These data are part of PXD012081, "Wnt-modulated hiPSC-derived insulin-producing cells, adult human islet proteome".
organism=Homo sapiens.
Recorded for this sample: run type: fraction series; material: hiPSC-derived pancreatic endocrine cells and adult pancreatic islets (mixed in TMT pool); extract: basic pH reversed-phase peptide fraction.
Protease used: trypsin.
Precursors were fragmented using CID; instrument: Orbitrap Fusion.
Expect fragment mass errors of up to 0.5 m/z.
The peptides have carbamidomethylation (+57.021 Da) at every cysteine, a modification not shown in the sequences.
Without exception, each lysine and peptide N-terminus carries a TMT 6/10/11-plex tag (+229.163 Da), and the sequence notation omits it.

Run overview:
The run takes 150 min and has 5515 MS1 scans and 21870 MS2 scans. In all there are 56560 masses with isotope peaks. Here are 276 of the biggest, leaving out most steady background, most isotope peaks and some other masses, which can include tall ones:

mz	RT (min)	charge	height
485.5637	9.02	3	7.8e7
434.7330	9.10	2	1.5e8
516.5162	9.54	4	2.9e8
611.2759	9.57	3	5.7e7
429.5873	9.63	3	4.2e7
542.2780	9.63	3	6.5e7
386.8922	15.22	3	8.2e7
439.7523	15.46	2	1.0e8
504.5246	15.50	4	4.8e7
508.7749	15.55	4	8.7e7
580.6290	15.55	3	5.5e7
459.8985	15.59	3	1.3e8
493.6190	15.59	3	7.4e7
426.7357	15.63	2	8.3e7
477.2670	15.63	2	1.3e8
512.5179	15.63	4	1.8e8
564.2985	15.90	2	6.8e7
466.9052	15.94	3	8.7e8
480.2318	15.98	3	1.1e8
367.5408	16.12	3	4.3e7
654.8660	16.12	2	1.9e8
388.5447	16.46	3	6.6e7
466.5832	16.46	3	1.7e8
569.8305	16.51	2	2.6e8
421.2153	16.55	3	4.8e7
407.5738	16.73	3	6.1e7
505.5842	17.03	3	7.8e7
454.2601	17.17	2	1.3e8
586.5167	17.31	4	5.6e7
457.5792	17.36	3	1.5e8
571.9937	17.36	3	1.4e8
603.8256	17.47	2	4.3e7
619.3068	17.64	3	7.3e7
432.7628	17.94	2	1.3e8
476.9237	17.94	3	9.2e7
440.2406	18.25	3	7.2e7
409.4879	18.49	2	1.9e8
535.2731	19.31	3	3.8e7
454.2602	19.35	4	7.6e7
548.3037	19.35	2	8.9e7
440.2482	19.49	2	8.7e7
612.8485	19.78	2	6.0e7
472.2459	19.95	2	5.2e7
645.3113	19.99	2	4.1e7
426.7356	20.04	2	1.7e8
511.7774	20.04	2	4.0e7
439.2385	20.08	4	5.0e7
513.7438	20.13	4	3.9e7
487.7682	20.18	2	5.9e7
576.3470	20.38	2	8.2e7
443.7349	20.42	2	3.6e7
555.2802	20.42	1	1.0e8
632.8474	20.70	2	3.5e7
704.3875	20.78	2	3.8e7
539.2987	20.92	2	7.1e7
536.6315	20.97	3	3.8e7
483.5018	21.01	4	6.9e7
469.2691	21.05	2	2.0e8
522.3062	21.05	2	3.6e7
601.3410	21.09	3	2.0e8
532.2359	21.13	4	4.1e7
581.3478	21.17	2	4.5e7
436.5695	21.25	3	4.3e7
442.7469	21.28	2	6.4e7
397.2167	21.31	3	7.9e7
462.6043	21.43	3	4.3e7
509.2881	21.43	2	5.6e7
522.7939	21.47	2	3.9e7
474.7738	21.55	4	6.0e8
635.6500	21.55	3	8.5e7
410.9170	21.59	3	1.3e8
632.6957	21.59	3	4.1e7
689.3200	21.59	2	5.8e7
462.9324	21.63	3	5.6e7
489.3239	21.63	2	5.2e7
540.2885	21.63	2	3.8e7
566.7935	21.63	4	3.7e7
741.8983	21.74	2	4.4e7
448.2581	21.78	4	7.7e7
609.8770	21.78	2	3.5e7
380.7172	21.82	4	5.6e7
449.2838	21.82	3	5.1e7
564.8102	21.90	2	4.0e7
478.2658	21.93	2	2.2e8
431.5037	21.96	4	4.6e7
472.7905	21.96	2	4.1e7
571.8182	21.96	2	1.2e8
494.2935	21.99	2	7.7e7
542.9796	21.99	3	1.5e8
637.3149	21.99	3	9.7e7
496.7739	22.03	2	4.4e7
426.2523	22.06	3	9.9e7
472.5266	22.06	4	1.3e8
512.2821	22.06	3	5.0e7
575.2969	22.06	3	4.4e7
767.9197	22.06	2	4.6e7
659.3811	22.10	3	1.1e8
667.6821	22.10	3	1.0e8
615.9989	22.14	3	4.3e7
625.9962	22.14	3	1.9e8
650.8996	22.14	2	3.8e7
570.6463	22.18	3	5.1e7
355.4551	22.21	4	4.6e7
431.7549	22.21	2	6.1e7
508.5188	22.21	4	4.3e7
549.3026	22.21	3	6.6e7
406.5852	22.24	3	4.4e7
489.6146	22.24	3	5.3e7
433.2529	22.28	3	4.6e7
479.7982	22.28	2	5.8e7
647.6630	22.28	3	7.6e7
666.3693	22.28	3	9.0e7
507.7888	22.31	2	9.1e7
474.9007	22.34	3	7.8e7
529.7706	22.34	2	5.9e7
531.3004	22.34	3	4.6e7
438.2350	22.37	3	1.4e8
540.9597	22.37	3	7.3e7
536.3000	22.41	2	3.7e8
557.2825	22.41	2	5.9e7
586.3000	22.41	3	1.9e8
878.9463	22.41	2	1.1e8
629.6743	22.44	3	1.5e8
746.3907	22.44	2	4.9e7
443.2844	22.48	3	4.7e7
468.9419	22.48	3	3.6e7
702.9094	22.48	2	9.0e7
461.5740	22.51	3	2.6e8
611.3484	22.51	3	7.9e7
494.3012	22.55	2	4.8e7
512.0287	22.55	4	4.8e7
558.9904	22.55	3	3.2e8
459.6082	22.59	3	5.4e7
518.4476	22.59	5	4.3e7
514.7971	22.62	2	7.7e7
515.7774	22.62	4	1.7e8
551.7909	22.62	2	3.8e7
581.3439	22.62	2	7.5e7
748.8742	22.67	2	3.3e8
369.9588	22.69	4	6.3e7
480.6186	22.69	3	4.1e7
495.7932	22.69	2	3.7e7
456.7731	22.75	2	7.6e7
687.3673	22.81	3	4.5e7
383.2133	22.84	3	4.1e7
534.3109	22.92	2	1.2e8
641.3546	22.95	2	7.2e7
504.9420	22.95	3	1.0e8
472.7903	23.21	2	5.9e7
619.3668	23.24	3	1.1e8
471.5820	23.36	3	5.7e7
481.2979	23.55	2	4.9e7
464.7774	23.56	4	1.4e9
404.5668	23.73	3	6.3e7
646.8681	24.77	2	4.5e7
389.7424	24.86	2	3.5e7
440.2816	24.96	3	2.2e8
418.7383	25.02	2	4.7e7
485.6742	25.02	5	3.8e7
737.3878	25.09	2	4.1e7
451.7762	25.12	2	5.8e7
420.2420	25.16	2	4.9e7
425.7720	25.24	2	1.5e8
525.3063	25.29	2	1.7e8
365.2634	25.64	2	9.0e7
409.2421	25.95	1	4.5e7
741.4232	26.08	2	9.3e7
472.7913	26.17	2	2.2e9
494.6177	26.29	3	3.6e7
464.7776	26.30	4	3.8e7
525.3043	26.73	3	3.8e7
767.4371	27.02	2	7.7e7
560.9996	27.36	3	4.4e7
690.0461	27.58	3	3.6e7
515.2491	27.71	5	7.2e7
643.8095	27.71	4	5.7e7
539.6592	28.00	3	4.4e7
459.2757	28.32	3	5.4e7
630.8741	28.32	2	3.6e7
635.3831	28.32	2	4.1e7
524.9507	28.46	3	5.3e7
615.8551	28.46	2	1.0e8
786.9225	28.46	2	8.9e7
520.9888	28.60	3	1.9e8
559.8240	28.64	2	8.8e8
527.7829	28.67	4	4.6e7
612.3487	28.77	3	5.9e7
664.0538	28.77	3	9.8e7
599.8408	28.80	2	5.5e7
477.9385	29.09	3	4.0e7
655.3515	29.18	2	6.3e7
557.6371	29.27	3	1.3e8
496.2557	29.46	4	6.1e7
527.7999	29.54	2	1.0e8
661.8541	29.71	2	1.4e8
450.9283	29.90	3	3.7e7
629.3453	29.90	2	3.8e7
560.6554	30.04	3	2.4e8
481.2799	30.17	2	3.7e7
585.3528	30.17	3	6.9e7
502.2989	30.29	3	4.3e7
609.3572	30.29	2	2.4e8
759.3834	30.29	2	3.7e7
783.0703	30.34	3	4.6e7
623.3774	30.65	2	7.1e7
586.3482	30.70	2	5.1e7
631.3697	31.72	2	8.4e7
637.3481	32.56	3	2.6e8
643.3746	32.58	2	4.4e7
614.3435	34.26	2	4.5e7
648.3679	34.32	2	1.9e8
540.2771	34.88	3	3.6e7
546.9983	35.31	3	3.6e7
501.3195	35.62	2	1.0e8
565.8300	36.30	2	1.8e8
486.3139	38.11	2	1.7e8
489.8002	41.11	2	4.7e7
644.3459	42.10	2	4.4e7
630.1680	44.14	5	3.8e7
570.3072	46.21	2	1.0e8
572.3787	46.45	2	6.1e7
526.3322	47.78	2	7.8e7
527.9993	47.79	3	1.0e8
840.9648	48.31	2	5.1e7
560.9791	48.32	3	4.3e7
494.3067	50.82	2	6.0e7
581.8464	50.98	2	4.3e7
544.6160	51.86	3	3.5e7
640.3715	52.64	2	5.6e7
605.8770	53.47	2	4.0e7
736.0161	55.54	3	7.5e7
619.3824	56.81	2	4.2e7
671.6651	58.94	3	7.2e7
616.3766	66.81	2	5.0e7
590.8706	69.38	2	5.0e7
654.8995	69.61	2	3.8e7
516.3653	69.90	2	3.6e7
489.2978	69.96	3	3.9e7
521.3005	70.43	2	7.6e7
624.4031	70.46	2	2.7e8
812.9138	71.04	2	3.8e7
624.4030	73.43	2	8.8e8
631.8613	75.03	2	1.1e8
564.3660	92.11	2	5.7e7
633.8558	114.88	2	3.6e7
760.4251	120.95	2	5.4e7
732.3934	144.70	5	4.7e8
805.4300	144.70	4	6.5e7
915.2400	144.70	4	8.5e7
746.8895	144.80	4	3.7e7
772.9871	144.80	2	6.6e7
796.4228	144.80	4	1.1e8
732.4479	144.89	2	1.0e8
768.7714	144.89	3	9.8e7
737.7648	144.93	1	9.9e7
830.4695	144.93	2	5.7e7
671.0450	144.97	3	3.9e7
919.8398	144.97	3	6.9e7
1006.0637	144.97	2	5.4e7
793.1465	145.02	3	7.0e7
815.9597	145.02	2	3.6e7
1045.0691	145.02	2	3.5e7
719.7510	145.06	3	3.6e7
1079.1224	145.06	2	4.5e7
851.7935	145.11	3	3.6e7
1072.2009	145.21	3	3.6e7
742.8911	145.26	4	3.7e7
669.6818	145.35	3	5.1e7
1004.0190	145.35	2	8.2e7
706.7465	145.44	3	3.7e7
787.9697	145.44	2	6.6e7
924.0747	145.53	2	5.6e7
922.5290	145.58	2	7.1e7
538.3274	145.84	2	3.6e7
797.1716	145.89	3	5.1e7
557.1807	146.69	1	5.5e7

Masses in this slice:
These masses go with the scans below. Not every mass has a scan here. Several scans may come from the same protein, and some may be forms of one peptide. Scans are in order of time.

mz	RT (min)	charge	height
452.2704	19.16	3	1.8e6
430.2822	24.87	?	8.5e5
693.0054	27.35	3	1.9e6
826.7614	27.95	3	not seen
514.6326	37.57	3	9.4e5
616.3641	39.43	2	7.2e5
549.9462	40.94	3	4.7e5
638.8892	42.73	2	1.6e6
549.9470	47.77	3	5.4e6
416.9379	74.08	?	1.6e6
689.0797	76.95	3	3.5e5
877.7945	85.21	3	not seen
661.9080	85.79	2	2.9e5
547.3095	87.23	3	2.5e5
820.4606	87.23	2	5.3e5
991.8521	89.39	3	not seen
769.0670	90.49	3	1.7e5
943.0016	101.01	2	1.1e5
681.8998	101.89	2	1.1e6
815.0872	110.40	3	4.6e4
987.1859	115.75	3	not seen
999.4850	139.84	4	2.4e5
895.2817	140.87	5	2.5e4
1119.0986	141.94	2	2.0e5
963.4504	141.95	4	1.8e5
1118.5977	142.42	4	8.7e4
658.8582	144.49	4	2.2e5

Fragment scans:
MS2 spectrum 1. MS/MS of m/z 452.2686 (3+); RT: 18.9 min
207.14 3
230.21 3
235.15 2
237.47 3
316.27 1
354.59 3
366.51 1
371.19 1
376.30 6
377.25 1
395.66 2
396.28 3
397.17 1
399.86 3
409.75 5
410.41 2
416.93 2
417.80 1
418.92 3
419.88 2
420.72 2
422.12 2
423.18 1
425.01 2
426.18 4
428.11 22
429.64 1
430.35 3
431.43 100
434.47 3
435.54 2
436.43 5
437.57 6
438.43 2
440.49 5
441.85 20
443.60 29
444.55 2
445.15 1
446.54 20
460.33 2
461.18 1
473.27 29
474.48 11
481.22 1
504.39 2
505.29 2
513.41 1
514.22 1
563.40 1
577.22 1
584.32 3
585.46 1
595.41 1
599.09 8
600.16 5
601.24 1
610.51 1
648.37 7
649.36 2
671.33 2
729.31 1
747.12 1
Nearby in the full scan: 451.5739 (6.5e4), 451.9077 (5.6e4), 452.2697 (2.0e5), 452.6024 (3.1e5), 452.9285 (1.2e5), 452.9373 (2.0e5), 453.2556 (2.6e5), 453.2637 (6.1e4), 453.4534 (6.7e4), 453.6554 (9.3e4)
Best match: VTM(+15.99)APHPK, probability 99%
Labelled peaks: 376.30 y1, 473.27 y2, 430.35 b2, 648.37 b4, 441.85 b6(2+), 446.54 precursor-H2O(3+), 377.25 y1 isotope, 649.36 b4 isotope

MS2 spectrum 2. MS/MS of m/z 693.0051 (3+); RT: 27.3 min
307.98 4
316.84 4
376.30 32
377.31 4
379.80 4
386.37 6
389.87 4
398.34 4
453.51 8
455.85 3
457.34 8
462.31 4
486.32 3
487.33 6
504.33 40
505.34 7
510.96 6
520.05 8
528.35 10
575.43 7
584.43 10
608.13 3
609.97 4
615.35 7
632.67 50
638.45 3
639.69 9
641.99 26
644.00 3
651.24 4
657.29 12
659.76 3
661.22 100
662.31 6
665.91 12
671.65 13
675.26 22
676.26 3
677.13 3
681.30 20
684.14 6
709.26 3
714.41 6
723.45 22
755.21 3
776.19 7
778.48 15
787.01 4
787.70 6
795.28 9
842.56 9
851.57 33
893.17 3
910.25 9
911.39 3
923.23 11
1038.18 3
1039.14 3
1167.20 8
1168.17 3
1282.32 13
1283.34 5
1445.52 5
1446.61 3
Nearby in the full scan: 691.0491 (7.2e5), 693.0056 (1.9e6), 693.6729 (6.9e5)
Best match: GVAAM(+15.99)TM(+15.99)DEDYQQK, probability 99%
Labelled peaks: 376.30 y1, 504.33 y2, 316.84 y3(2+), 795.28 y4, 398.34 y4(2+), 910.25 y5, 455.85 y5(2+), 651.24 y8(2+), 457.34 b3, 528.35 b4, 675.26 b5, 776.19 b6, 923.23 b7, 462.31 b7(2+), 1167.20 b9, 584.43 b9(2+), 1282.32 b10, 641.99 b10(2+), 1445.52 b11, 723.45 b11(2+), 851.57 b13(2+), 486.32 y2-H2O, 615.35 y3-NH3, 657.29 b5-H2O, 632.67 b10-H2O(2+), 842.56 b13-H2O(2+), 778.48 b12-H2O(2+) or y4-NH3, 377.31 y1 isotope, 505.34 y2 isotope, 676.26 b5 isotope, 911.39 y5 isotope, 1168.17 b9 isotope, 1283.34 b10 isotope, 1446.61 b11 isotope

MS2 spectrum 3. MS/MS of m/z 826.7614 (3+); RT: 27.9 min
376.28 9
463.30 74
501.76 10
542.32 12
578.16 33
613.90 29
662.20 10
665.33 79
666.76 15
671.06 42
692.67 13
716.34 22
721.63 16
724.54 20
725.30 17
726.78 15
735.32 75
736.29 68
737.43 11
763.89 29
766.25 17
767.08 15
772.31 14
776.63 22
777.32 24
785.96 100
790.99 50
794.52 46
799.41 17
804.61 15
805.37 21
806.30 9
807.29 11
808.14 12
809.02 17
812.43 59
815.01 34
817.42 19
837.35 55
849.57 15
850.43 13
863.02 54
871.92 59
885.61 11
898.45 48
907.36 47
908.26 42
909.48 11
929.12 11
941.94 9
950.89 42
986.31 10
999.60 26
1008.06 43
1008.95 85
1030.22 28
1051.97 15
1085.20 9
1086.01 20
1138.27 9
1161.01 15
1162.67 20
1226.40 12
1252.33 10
Best match: MRPNSNTPVNETATASDSK, probability 99%
Labelled peaks: 376.28 y1, 463.30 y2, 578.16 y3, 665.33 y4, 837.35 y6, 1138.27 y9, 1252.33 y10, 1030.22 b7, 1226.40 b9, 613.90 b9(2+), 671.06 b10(2+), 735.32 b11(2+), 785.96 b12(2+), 871.92 b14(2+), 907.36 b15(2+), 950.89 b16(2+), 1008.95 b17(2+), 1051.97 b18(2+), 812.43 b13-H2O(2+), 863.02 b14-H2O(2+), 898.45 b15-H2O(2+), 941.94 b16-H2O(2+)

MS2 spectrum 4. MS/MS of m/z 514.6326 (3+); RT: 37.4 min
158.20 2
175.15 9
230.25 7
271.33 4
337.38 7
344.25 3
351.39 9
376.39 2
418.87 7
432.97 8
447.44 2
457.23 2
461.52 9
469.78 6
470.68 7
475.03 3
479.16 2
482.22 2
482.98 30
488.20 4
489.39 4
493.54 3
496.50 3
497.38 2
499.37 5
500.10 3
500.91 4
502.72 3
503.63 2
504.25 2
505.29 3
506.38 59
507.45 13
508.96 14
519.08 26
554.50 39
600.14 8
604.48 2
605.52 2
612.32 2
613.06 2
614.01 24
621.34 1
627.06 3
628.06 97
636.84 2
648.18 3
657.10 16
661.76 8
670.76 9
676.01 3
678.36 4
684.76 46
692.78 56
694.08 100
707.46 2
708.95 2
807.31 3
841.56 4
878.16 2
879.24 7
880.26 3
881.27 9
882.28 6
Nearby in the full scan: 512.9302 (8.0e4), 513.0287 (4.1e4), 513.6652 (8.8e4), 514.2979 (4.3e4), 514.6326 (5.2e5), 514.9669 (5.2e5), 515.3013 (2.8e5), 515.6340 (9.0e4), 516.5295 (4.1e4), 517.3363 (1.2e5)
Best match: NKYGDAFIR, probability 99%
Labelled peaks: 175.15 y1, 506.38 y4, 621.34 y5, 678.36 y6, 841.56 y7, 600.14 y8(2+), 344.25 b1, 351.39 b2(2+), 432.97 b3(2+), 461.52 b4(2+), 519.08 b5(2+), 554.50 b6(2+), 628.06 b7(2+), 684.76 b8(2+), 508.96 precursor-H2O(3+), 507.45 y4 isotope

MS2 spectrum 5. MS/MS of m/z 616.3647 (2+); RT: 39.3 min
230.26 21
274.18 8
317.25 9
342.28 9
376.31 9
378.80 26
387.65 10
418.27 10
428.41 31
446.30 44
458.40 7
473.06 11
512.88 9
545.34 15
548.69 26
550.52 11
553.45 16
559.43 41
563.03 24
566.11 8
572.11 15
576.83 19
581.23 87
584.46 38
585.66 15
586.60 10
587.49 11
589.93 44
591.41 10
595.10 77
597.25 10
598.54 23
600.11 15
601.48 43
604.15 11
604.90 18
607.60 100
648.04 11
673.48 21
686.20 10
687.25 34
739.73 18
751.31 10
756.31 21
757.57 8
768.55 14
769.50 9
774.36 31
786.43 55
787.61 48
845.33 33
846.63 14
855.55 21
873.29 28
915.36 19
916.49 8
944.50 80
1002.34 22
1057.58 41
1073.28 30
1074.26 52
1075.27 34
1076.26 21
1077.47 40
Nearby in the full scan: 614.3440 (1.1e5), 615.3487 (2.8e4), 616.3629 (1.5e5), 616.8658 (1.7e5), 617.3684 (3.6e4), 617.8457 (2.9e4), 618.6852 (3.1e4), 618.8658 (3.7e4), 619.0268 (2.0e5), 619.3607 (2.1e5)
Best match: SEIQSVALR, probability 99%
Labelled peaks: 545.34 y5, 673.48 y6, 786.43 y7, 915.36 y8, 317.25 b1, 446.30 b2, 559.43 b3, 687.25 b4, 774.36 b5, 873.29 b6, 944.50 b7, 1057.58 b8, 756.31 b5-H2O, 757.57 b5-NH3, 855.55 b6-H2O, 418.27 a2, 607.60 precursor-H2O(2+), 916.49 y8 isotope

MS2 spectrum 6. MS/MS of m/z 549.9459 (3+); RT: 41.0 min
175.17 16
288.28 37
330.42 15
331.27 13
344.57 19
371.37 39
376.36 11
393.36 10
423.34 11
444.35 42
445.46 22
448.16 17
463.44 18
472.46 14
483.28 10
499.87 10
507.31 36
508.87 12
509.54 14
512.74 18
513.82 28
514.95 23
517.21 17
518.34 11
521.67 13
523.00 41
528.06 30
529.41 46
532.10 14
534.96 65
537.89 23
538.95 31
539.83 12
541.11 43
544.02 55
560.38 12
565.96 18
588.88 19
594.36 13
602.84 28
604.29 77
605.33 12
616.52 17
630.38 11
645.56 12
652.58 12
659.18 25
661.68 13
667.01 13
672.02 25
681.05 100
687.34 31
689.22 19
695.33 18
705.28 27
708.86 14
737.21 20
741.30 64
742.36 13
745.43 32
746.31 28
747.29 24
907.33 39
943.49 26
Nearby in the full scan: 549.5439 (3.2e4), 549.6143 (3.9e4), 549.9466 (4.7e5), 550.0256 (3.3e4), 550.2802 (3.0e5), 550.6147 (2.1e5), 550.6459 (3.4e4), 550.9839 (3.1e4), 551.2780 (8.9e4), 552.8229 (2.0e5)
Best match: YNPTW(+15.99)HCIVGR, probability 90%
Labelled peaks: 175.17 y1, 444.35 y4, 741.30 y6, 371.37 y6(2+), 943.49 y7, 472.46 y7(2+), 393.36 b1, 507.31 b2, 705.28 b4, 907.33 b5, 602.84 b7(2+), 708.86 b9(2+), 687.34 b4-H2O, 513.82 b6-H2O(2+) or y8-H2O(2+), 523.00 y8(2+) or b6(2+), 604.29 y5 or b3, 544.02 precursor-H2O(3+), 742.36 y6 isotope

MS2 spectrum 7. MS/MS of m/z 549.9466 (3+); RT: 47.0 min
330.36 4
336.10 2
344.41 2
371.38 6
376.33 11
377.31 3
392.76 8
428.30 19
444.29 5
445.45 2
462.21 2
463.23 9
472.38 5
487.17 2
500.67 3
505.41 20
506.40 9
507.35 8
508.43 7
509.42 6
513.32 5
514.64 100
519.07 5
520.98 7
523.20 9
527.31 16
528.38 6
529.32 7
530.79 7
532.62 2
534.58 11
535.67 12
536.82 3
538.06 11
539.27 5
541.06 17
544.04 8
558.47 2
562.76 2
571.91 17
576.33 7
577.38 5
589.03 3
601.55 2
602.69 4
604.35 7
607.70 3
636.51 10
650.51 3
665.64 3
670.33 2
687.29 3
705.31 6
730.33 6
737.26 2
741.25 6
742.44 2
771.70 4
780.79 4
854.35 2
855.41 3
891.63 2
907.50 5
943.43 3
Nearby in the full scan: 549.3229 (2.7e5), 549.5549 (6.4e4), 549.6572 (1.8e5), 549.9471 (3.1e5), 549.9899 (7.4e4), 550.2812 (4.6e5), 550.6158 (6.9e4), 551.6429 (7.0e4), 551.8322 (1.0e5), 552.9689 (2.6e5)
Same precursor as scan 6, but 6 min later. Shared peaks include that scan's b4, b5, y4, y7 and y7(2+).
Best match: YNPTW(+15.99)HCIVGR, probability 90%
Labelled peaks: 444.29 y4, 943.43 y7, 472.38 y7(2+), 705.31 b4, 907.50 b5, 576.33 a3, 514.64 b6-NH3(2+) or y8-NH3(2+), 523.20 y8(2+) or b6(2+)

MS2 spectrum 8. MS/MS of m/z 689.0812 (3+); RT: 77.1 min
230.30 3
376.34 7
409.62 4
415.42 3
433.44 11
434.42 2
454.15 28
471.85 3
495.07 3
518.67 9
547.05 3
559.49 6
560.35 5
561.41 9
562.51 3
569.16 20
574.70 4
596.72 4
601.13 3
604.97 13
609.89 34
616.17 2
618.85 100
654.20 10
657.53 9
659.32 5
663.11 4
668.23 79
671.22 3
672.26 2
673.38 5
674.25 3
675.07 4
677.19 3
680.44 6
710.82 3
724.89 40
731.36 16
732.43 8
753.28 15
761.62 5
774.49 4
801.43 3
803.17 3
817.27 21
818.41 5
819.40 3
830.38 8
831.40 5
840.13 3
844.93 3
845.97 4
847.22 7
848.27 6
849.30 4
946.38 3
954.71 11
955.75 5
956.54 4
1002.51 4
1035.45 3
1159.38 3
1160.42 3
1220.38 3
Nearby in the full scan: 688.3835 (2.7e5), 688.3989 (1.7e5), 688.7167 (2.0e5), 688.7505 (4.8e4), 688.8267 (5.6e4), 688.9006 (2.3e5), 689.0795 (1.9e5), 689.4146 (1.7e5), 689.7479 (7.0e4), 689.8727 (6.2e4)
Best match: FKGDETVVIGQGK, probability 99%
Labelled peaks: 376.34 y1, 433.44 y2, 561.41 y3, 731.36 y5, 830.38 y6, 454.15 b4(2+), 518.67 b5(2+), 569.16 b6(2+), 618.85 b7(2+), 668.23 b8(2+), 724.89 b9(2+), 753.28 b10(2+), 817.27 b11(2+), 657.53 y11-H2O(2+), 434.42 y2 isotope, 562.51 y3 isotope, 732.43 y5 isotope, 831.40 y6 isotope

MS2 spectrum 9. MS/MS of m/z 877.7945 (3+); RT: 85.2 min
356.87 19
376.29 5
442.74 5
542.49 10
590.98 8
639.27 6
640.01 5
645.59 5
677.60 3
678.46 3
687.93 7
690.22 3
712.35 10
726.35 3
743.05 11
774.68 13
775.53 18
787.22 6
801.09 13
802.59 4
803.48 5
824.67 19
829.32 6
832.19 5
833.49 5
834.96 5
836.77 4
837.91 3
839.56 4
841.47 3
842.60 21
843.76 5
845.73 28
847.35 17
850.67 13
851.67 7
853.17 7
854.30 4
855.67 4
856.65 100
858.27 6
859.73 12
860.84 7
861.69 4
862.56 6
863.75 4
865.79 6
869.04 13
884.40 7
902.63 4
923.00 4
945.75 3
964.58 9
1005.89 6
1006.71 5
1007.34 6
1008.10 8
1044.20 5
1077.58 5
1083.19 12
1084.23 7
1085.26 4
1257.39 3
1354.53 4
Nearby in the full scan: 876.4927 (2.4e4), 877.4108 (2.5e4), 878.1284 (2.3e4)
Best match: GGRPN(+0.98)EIEPPPPEM(+15.99)PPWQK, probability 90%
Labelled peaks: 376.29 y1, 690.22 y3, 884.40 y5, 1354.53 y9, 726.35 y10(2+), 774.68 y11(2+), 839.56 y12(2+), 712.35 b5, 356.87 b5(2+), 841.47 b6, 542.49 b8(2+), 639.27 b10(2+), 687.93 b11(2+), 801.09 b13(2+), 923.00 b15(2+)

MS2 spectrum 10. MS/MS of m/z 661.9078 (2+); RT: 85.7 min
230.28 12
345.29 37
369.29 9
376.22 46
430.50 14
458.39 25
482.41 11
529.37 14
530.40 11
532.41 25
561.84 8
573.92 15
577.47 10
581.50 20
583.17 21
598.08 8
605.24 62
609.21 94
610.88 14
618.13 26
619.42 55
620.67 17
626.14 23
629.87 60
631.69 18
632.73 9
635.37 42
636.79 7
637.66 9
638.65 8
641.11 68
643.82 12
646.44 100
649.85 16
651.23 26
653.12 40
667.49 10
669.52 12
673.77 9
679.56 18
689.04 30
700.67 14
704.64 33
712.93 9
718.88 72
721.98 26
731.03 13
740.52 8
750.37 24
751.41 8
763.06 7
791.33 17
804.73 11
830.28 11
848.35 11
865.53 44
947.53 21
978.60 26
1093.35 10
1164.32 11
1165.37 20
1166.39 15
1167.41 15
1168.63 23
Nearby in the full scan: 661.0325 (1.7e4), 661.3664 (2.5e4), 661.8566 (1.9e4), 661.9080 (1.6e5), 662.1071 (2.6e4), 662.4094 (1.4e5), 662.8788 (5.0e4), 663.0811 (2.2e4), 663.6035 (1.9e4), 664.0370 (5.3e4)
Best match: DIFVSGVK, probability 99%
Labelled peaks: 376.22 y1, 532.41 y3, 619.42 y4, 865.53 y6, 978.60 y7, 345.29 b1, 458.39 b2, 605.24 b3, 704.64 b4, 791.33 b5, 848.35 b6, 947.53 b7, 430.50 a2, 577.47 a3, 653.12 precursor-H2O(2+)

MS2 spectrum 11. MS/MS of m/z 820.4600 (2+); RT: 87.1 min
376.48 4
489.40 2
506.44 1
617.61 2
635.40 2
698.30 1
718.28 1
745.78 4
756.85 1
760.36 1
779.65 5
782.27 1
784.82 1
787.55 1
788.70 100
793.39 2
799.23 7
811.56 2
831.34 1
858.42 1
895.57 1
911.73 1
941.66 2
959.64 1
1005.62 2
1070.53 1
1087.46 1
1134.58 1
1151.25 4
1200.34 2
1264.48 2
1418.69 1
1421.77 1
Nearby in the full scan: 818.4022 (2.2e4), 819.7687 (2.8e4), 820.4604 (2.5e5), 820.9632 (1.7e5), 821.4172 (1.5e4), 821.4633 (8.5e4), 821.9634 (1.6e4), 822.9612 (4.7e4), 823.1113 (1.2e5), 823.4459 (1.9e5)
Best match: FEEM(+15.99)IQQIK, probability 90%
Labelled peaks: 376.48 y1, 745.78 y4, 635.40 b3, 811.56 precursor-H2O(2+)

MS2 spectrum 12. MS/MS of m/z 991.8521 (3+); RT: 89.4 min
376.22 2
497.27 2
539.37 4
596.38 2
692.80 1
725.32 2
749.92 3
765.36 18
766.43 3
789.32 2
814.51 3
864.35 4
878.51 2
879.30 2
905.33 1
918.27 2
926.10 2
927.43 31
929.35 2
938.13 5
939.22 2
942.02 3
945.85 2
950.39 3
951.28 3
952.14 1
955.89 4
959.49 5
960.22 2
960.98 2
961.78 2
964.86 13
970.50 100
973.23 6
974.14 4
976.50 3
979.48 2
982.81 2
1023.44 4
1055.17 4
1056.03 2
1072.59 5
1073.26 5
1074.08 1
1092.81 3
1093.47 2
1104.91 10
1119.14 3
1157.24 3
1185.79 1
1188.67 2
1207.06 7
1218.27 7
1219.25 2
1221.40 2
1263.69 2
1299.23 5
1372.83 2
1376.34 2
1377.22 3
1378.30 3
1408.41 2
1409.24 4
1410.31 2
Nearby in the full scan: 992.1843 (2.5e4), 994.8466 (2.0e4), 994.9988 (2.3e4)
Best match: M(+15.99)AIVESDPEEENYKVPEYK, probability 99%
Labelled peaks: 376.22 y1, 539.37 y2, 765.36 y4, 864.35 y5, 749.92 y8(2+), 814.51 y9(2+), 1207.06 y16(2+), 1263.69 y17(2+), 1299.23 y18(2+), 1104.91 b15(2+), 1218.27 b17(2+), 766.43 y4 isotope

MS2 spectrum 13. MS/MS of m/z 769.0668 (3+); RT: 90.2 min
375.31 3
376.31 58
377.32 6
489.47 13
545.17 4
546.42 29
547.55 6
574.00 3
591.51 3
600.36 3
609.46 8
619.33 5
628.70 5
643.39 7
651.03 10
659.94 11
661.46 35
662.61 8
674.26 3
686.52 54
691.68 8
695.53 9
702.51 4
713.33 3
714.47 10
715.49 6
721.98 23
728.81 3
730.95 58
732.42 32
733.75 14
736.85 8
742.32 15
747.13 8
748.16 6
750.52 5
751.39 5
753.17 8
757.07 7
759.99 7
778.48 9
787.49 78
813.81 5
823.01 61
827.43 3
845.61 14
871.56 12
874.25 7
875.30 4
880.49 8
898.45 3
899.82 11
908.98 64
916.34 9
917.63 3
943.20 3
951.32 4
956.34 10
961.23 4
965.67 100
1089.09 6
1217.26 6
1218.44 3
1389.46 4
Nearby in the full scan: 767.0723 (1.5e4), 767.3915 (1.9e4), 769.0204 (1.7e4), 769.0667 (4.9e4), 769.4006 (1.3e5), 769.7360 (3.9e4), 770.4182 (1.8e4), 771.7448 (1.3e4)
Best match: DCGGPASSGAGATAALADGLK, probability 99%
Labelled peaks: 376.31 y1, 489.47 y2, 546.42 y3, 661.46 y4, 732.42 y5, 845.61 y6, 916.34 y7, 759.99 y15(2+), 619.33 b4, 874.25 b7, 574.00 b11(2+), 659.94 b13(2+), 695.53 b14(2+), 730.95 b15(2+), 823.01 b17(2+), 880.49 b18(2+), 908.98 b19(2+), 965.67 b20(2+), 643.39 y4-H2O, 714.47 y5-H2O, 651.03 b13-H2O(2+), 686.52 b14-H2O(2+), 721.98 b15-H2O(2+), 778.48 b16-H2O(2+), 871.56 b18-H2O(2+), 787.49 b6 or b16(2+), 899.82 b19-H2O(2+) or y7-NH3, 377.32 y1 isotope, 547.55 y3 isotope, 662.61 y4 isotope, 875.30 b7 isotope

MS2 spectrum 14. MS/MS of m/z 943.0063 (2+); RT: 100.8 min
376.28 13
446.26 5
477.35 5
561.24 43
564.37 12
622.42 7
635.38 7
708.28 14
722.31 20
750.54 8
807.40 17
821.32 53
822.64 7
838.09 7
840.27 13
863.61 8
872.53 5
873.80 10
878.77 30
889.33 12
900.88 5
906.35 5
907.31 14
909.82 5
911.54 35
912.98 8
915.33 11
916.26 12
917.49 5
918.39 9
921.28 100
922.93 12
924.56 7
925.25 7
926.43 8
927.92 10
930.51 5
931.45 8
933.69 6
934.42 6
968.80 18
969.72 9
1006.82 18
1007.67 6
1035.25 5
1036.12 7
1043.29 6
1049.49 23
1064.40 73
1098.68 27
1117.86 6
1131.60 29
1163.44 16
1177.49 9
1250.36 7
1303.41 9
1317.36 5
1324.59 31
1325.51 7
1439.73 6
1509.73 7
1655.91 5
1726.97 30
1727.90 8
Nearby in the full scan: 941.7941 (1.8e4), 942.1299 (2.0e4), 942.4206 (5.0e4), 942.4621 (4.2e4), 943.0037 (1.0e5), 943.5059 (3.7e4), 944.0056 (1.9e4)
Best match: SEDFLQDVSASTK, probability 99%
Labelled peaks: 376.28 y1, 477.35 y2, 564.37 y3, 635.38 y4, 722.31 y5, 1177.49 y9, 1324.59 y10, 1439.73 y11, 446.26 b2, 561.24 b3, 708.28 b4, 1163.44 b8, 1509.73 b12, 918.39 y7-H2O, 931.45 b6-H2O, 821.32 b5 or y6, 1064.40 y8 or b7, 1325.51 y10 isotope

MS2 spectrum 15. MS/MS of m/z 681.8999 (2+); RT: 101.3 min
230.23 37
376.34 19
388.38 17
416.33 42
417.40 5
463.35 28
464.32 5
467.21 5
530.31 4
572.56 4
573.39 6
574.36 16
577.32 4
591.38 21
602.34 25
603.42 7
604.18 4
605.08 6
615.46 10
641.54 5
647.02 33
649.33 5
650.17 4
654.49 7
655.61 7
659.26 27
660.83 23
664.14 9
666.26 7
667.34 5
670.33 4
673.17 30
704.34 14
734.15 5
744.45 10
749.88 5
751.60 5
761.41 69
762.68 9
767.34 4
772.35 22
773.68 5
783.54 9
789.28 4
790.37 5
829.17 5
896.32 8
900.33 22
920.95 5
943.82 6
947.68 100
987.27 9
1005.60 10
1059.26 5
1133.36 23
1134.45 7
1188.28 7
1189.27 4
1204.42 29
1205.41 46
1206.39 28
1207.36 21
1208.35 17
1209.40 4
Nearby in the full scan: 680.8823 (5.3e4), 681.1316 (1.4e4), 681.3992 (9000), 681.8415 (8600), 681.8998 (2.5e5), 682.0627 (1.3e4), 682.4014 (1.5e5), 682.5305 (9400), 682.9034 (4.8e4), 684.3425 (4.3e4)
Best match: WWGLQSK, probability 99%
Labelled peaks: 376.34 y1, 463.35 y2, 591.38 y3, 704.34 y4, 761.41 y5, 947.68 y6, 416.33 b1, 602.34 b2, 659.26 b3, 772.35 b4, 900.33 b5, 573.39 y3-H2O, 641.54 b3-H2O, 388.38 a1, 574.36 a2 or y3-NH3, 744.45 y5-NH3 or a4, 673.17 precursor-H2O(2+), 417.40 b1 isotope, 464.32 y2 isotope, 603.42 b2 isotope

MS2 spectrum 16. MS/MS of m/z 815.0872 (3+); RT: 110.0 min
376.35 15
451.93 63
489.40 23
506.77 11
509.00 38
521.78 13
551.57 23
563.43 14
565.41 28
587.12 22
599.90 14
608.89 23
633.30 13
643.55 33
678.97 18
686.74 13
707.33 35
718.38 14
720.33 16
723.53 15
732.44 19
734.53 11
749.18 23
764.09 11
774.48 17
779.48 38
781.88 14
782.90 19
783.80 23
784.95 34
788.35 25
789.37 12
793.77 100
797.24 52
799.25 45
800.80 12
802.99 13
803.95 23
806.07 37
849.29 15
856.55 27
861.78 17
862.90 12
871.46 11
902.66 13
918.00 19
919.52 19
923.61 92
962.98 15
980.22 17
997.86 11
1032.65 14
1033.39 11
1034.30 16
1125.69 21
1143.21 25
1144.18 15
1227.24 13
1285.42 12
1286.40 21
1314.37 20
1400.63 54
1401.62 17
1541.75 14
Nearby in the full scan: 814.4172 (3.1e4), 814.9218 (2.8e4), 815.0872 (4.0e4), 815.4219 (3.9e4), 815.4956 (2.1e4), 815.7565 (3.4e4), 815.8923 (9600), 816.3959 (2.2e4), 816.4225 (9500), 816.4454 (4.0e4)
Best match: KVTDNISSCMENFNLGR, probability 99%
Labelled peaks: 720.33 y6, 849.29 y7, 1314.37 y11, 1541.75 y13, 902.66 b4, 451.93 b4(2+), 509.00 b5(2+), 565.41 b6(2+), 608.89 b7(2+), 732.44 b9(2+), 919.52 b12(2+), 643.55 b8-H2O(2+), 723.53 b9-H2O(2+)

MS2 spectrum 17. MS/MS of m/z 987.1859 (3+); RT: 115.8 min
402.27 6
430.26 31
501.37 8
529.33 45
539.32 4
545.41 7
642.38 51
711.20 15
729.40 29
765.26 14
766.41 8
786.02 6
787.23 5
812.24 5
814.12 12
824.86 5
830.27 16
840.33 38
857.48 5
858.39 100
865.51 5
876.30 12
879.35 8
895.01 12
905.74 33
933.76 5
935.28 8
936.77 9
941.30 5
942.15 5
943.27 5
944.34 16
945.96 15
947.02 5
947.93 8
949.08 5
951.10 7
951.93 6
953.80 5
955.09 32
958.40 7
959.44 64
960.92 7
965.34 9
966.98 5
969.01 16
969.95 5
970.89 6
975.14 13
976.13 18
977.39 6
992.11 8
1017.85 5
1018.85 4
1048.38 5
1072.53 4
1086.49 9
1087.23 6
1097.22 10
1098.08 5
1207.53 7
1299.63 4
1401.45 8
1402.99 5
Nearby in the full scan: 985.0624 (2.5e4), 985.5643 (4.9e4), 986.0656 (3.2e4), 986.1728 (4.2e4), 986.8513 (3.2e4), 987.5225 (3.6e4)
Best match: MAIVESDPEEENYKVPEYK with an M+2 precursor, probability 55%; something else, probability 45%
Labelled peaks: 539.32 y2, 765.26 y4, 992.11 y12(2+), 729.40 y14(3+), 545.41 b3, 1072.53 b8, 1097.22 b15(2+), 766.41 y4 isotope

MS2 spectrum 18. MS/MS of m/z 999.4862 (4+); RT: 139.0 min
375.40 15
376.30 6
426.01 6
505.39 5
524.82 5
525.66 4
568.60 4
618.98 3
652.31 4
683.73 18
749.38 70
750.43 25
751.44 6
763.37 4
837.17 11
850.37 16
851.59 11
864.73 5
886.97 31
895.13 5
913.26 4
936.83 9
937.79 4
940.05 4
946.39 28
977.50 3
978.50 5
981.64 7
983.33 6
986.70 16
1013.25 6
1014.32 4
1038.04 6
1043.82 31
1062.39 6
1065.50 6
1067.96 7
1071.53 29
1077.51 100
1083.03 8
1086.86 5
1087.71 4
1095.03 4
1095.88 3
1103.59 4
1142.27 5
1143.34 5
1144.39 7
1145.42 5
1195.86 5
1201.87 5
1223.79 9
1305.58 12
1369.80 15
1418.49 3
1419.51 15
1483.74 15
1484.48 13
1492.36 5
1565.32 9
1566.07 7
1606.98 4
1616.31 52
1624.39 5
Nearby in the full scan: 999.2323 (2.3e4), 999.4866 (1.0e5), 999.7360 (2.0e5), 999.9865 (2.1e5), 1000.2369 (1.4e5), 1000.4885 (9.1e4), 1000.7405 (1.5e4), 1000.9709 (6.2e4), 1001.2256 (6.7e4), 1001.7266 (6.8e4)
Best match: no confident match

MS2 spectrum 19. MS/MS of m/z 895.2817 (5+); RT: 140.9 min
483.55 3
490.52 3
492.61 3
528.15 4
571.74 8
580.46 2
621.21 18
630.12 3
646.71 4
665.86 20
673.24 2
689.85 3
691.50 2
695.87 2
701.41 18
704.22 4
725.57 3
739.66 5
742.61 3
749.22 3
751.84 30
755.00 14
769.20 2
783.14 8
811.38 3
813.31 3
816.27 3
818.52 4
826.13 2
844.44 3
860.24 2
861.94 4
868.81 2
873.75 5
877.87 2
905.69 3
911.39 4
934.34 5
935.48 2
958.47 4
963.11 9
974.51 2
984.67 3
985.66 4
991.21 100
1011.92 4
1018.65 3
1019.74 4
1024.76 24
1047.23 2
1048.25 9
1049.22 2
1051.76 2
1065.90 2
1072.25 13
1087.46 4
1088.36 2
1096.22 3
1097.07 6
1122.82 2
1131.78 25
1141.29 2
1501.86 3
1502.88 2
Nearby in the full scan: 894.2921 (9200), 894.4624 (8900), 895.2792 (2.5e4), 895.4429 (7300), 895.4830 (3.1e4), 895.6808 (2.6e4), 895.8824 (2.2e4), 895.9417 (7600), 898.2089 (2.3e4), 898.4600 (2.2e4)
Best match: IFPPETSASVAATPPPSTASAPAAVNSSASADKPLSNM(+15.99)K with an M+1 precursor, probability 65%; IFPPETSASVAATPPPSTASAPAAVNSSASADKP(+15.99)LSNMK with an M+1 precursor, probability 20%; something else, probability 15%
Labelled peaks, taking the likeliest candidate: 1131.78 y18(2+), 1024.76 y27(3+), 1072.25 y29(3+), 490.52 b2, 665.86 b11(2+), 1501.86 b13, 751.84 b13(2+), 991.21 y26(3+) or b18(2+), 1502.88 b13 isotope

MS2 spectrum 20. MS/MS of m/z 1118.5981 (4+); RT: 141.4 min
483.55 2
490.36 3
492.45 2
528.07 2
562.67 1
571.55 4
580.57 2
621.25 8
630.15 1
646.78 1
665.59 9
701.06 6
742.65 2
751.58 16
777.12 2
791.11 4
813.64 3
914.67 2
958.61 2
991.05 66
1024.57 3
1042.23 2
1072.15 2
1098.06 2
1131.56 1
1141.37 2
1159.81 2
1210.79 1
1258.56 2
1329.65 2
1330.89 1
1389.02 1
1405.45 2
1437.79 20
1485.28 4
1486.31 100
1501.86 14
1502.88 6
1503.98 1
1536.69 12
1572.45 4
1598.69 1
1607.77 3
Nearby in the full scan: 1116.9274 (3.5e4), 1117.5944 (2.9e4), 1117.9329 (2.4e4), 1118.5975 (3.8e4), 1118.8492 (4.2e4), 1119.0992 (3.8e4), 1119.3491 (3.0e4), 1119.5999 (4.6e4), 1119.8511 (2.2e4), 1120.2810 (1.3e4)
Best match: IFPPETSASVAATPPPSTASAPAAVNSSASADKPLSNM(+15.99)K, probability 90%
Labelled peaks: 958.61 y25(3+), 991.05 y26(3+), 1536.69 y27(2+), 1607.77 y29(2+), 1072.15 y29(3+), 490.36 b2, 813.64 b5, 914.67 b6, 1329.65 b11, 665.59 b11(2+), 701.06 b12(2+), 1501.86 b13, 751.58 b13(2+), 1502.88 b13 isotope

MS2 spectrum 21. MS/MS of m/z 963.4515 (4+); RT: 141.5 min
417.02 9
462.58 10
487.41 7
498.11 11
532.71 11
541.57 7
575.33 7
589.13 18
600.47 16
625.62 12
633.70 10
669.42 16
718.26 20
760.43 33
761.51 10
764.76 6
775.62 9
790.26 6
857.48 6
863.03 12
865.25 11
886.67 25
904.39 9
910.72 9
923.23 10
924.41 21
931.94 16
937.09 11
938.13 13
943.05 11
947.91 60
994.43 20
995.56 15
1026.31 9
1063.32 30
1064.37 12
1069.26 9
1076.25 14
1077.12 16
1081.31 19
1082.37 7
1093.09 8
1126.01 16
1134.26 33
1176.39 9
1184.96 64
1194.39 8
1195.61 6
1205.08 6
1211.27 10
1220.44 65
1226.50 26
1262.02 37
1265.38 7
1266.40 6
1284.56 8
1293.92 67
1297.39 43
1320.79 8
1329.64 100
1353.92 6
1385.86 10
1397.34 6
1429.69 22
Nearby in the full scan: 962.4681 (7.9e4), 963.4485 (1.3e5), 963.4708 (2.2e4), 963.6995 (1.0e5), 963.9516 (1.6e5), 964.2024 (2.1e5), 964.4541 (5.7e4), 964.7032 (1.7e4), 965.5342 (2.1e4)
Best match: EAGICYASIAM(+15.99)ATDYDCWKEHEEAVSVDR, probability 99%
Labelled peaks: 575.33 y5, 904.39 y8, 764.76 y11(2+), 857.48 y12(2+), 718.26 y15(3+), 1134.26 y16(2+), 1184.96 y17(2+), 790.26 y17(3+), 1220.44 y18(2+), 1293.92 y19(2+), 863.03 y19(3+), 886.67 y20(3+), 1385.86 y21(2+), 924.41 y21(3+), 487.41 b3, 600.47 b4, 760.43 b5, 994.43 b7, 1194.39 b9, 931.94 b15(2+), 1026.31 b22(3+), 1093.09 b24(3+), 1226.50 b28(3+), 1211.27 y18-H2O(2+), 1069.26 b23(3+) or b17(2+), 761.51 b5 isotope, 995.56 b7 isotope

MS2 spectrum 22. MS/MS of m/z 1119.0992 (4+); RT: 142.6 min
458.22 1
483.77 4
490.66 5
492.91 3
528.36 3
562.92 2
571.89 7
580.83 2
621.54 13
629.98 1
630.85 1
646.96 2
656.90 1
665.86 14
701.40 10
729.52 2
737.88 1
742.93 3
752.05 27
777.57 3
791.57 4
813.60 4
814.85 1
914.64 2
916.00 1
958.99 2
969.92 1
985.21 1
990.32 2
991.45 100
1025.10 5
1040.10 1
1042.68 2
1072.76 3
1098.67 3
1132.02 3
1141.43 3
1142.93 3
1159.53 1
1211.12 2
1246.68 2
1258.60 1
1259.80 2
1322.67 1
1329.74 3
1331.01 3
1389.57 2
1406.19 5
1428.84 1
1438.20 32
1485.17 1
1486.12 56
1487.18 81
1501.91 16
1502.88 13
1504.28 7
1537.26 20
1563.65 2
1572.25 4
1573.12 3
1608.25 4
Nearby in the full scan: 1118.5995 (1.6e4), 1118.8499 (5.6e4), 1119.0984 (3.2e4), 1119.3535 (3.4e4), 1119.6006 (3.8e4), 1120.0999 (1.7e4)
Best match: IFPPETSASVAATPPPSTASAPAAVNSSASADKPLSN(+0.98)M(+15.99)K with an M+1 precursor, probability 60%; IFPPETSASVAATPPPSTASAPAAVN(+0.98)SSASADKPLSNM(+15.99)K with an M+1 precursor, probability 10%; IFPPETSASVAATPPPSTASAPAAVNSSASADKPLSNM(+15.99)K with an M+2 precursor, probability 10%; something else, probability 20%
Labelled peaks, taking the likeliest candidate: 1211.12 y20(2+), 1389.57 y24(2+), 1438.20 y25(2+), 1486.12 y26(2+), 991.45 y26(3+), 1537.26 y27(2+), 1025.10 y27(3+), 1608.25 y29(2+), 813.60 b5, 914.64 b6, 1072.76 b8, 1329.74 b11, 665.86 b11(2+), 1501.91 b13, 621.54 y3-NH3, 1502.88 b13 isotope

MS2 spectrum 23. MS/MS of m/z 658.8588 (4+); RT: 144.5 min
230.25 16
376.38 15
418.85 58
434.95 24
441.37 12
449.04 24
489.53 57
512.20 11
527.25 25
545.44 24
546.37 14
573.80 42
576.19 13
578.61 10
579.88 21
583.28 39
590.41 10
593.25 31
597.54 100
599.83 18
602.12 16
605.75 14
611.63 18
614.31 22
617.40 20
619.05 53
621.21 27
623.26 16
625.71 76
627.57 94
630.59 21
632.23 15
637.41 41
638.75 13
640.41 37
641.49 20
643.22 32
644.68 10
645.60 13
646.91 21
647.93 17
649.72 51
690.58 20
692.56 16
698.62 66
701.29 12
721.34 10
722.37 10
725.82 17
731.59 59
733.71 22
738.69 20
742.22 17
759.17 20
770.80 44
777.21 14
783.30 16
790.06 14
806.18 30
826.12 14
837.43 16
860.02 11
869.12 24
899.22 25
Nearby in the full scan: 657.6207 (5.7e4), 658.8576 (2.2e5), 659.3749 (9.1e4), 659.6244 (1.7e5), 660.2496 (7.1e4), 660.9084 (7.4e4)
Best match: IETWHKPDLGTLENVHGLD, probability 95%
Labelled peaks: 441.37 y4, 783.30 y7, 690.58 y13(2+), 625.71 y15(3+), 627.57 b6(2+), 733.71 b8(2+), 790.06 b9(2+), 698.62 b14(3+), 731.59 b15(3+), 545.44 a3, 449.04 b5(2+) or y8(2+), 579.88 y14(3+) or b11(3+), 869.12 y14(2+) or b11(2+)

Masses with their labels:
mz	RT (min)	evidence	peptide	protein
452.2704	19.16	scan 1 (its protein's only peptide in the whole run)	VTM(+15.99)APHPK	TMEM63C (rests on one peptide)
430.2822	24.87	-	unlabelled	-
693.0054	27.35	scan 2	GVAAM(+15.99)TM(+15.99)DEDYQQK	VPS13A
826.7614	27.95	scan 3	MRPNSNTPVNETATASDSK	ZNF609
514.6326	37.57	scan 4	NKYGDAFIR	LSM6
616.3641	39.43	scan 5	SEIQSVALR	THADA
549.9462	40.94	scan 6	YNPTW(+15.99)HCIVGR	DYNLL2 (or a close relative)
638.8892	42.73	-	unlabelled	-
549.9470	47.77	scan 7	YNPTW(+15.99)HCIVGR	DYNLL2 (or a close relative)
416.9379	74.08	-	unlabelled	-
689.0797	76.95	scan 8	FKGDETVVIGQGK	KIF5C
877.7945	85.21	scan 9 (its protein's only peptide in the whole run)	GGRPN(+0.98)EIEPPPPEM(+15.99)PPWQK	FAM98A (or a close relative) (rests on one peptide)
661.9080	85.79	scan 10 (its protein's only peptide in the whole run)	DIFVSGVK	TYW1 (rests on one peptide)
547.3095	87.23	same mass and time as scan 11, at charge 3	FEEM(+15.99)IQQIK	CCT5
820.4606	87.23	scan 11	FEEM(+15.99)IQQIK	CCT5
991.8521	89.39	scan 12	M(+15.99)AIVESDPEEENYKVPEYK	VPS13A
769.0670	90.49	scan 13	DCGGPASSGAGATAALADGLK	ZNF608
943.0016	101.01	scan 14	SEDFLQDVSASTK	PARP1
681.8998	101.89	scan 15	WWGLQSK	PITPNB
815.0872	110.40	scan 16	KVTDNISSCMENFNLGR	THADA
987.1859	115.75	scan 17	MAIVESDPEEENYKVPEYK with an M+2 precursor (uncertain)	VPS13A, if the peptide is right
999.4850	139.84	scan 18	unlabelled	-
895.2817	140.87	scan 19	IFPPETSASVAATPPPSTASAPAAVNSSASADKPLSNM(+15.99)K with an M+1 precursor (site uncertain)	PARP1
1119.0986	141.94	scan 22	IFPPETSASVAATPPPSTASAPAAVNSSASADKPLSN(+0.98)M(+15.99)K with an M+1 precursor (uncertain)	PARP1, if the peptide is right
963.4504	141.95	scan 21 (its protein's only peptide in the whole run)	EAGICYASIAM(+15.99)ATDYDCWKEHEEAVSVDR	MTAP (rests on one peptide)
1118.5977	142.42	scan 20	IFPPETSASVAATPPPSTASAPAAVNSSASADKPLSNM(+15.99)K	PARP1
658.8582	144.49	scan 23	IETWHKPDLGTLENVHGLD	PITPNB

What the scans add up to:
- Scans 2 and 12: 2 peptides of Intermembrane lipid transfer protein VPS13A (VPS13A, Q96RL7). These scans cover residues 1812-1830 and 2931-2944 of its 3174 residues. Scan 17 may belong here too.
- Scans 5 and 16: 2 peptides of tRNA (32-2'-O)-methyltransferase regulator THADA (THADA, Q6YHU6). These scans cover residues 136-152 and 1647-1655 of its 1953 residues.
- Scans 14, 19 and 20: 2 peptides of Poly [ADP-ribose] polymerase 1 (PARP1, P09874). These scans cover residues 356-394 and 455-467 of its 1014 residues. Scan 22 may belong here too.
- Scans 15 and 23: 2 peptides of Phosphatidylinositol transfer protein beta isoform (PITPNB, P48739). These scans cover residues 111-129 and 202-208 of its 271 residues.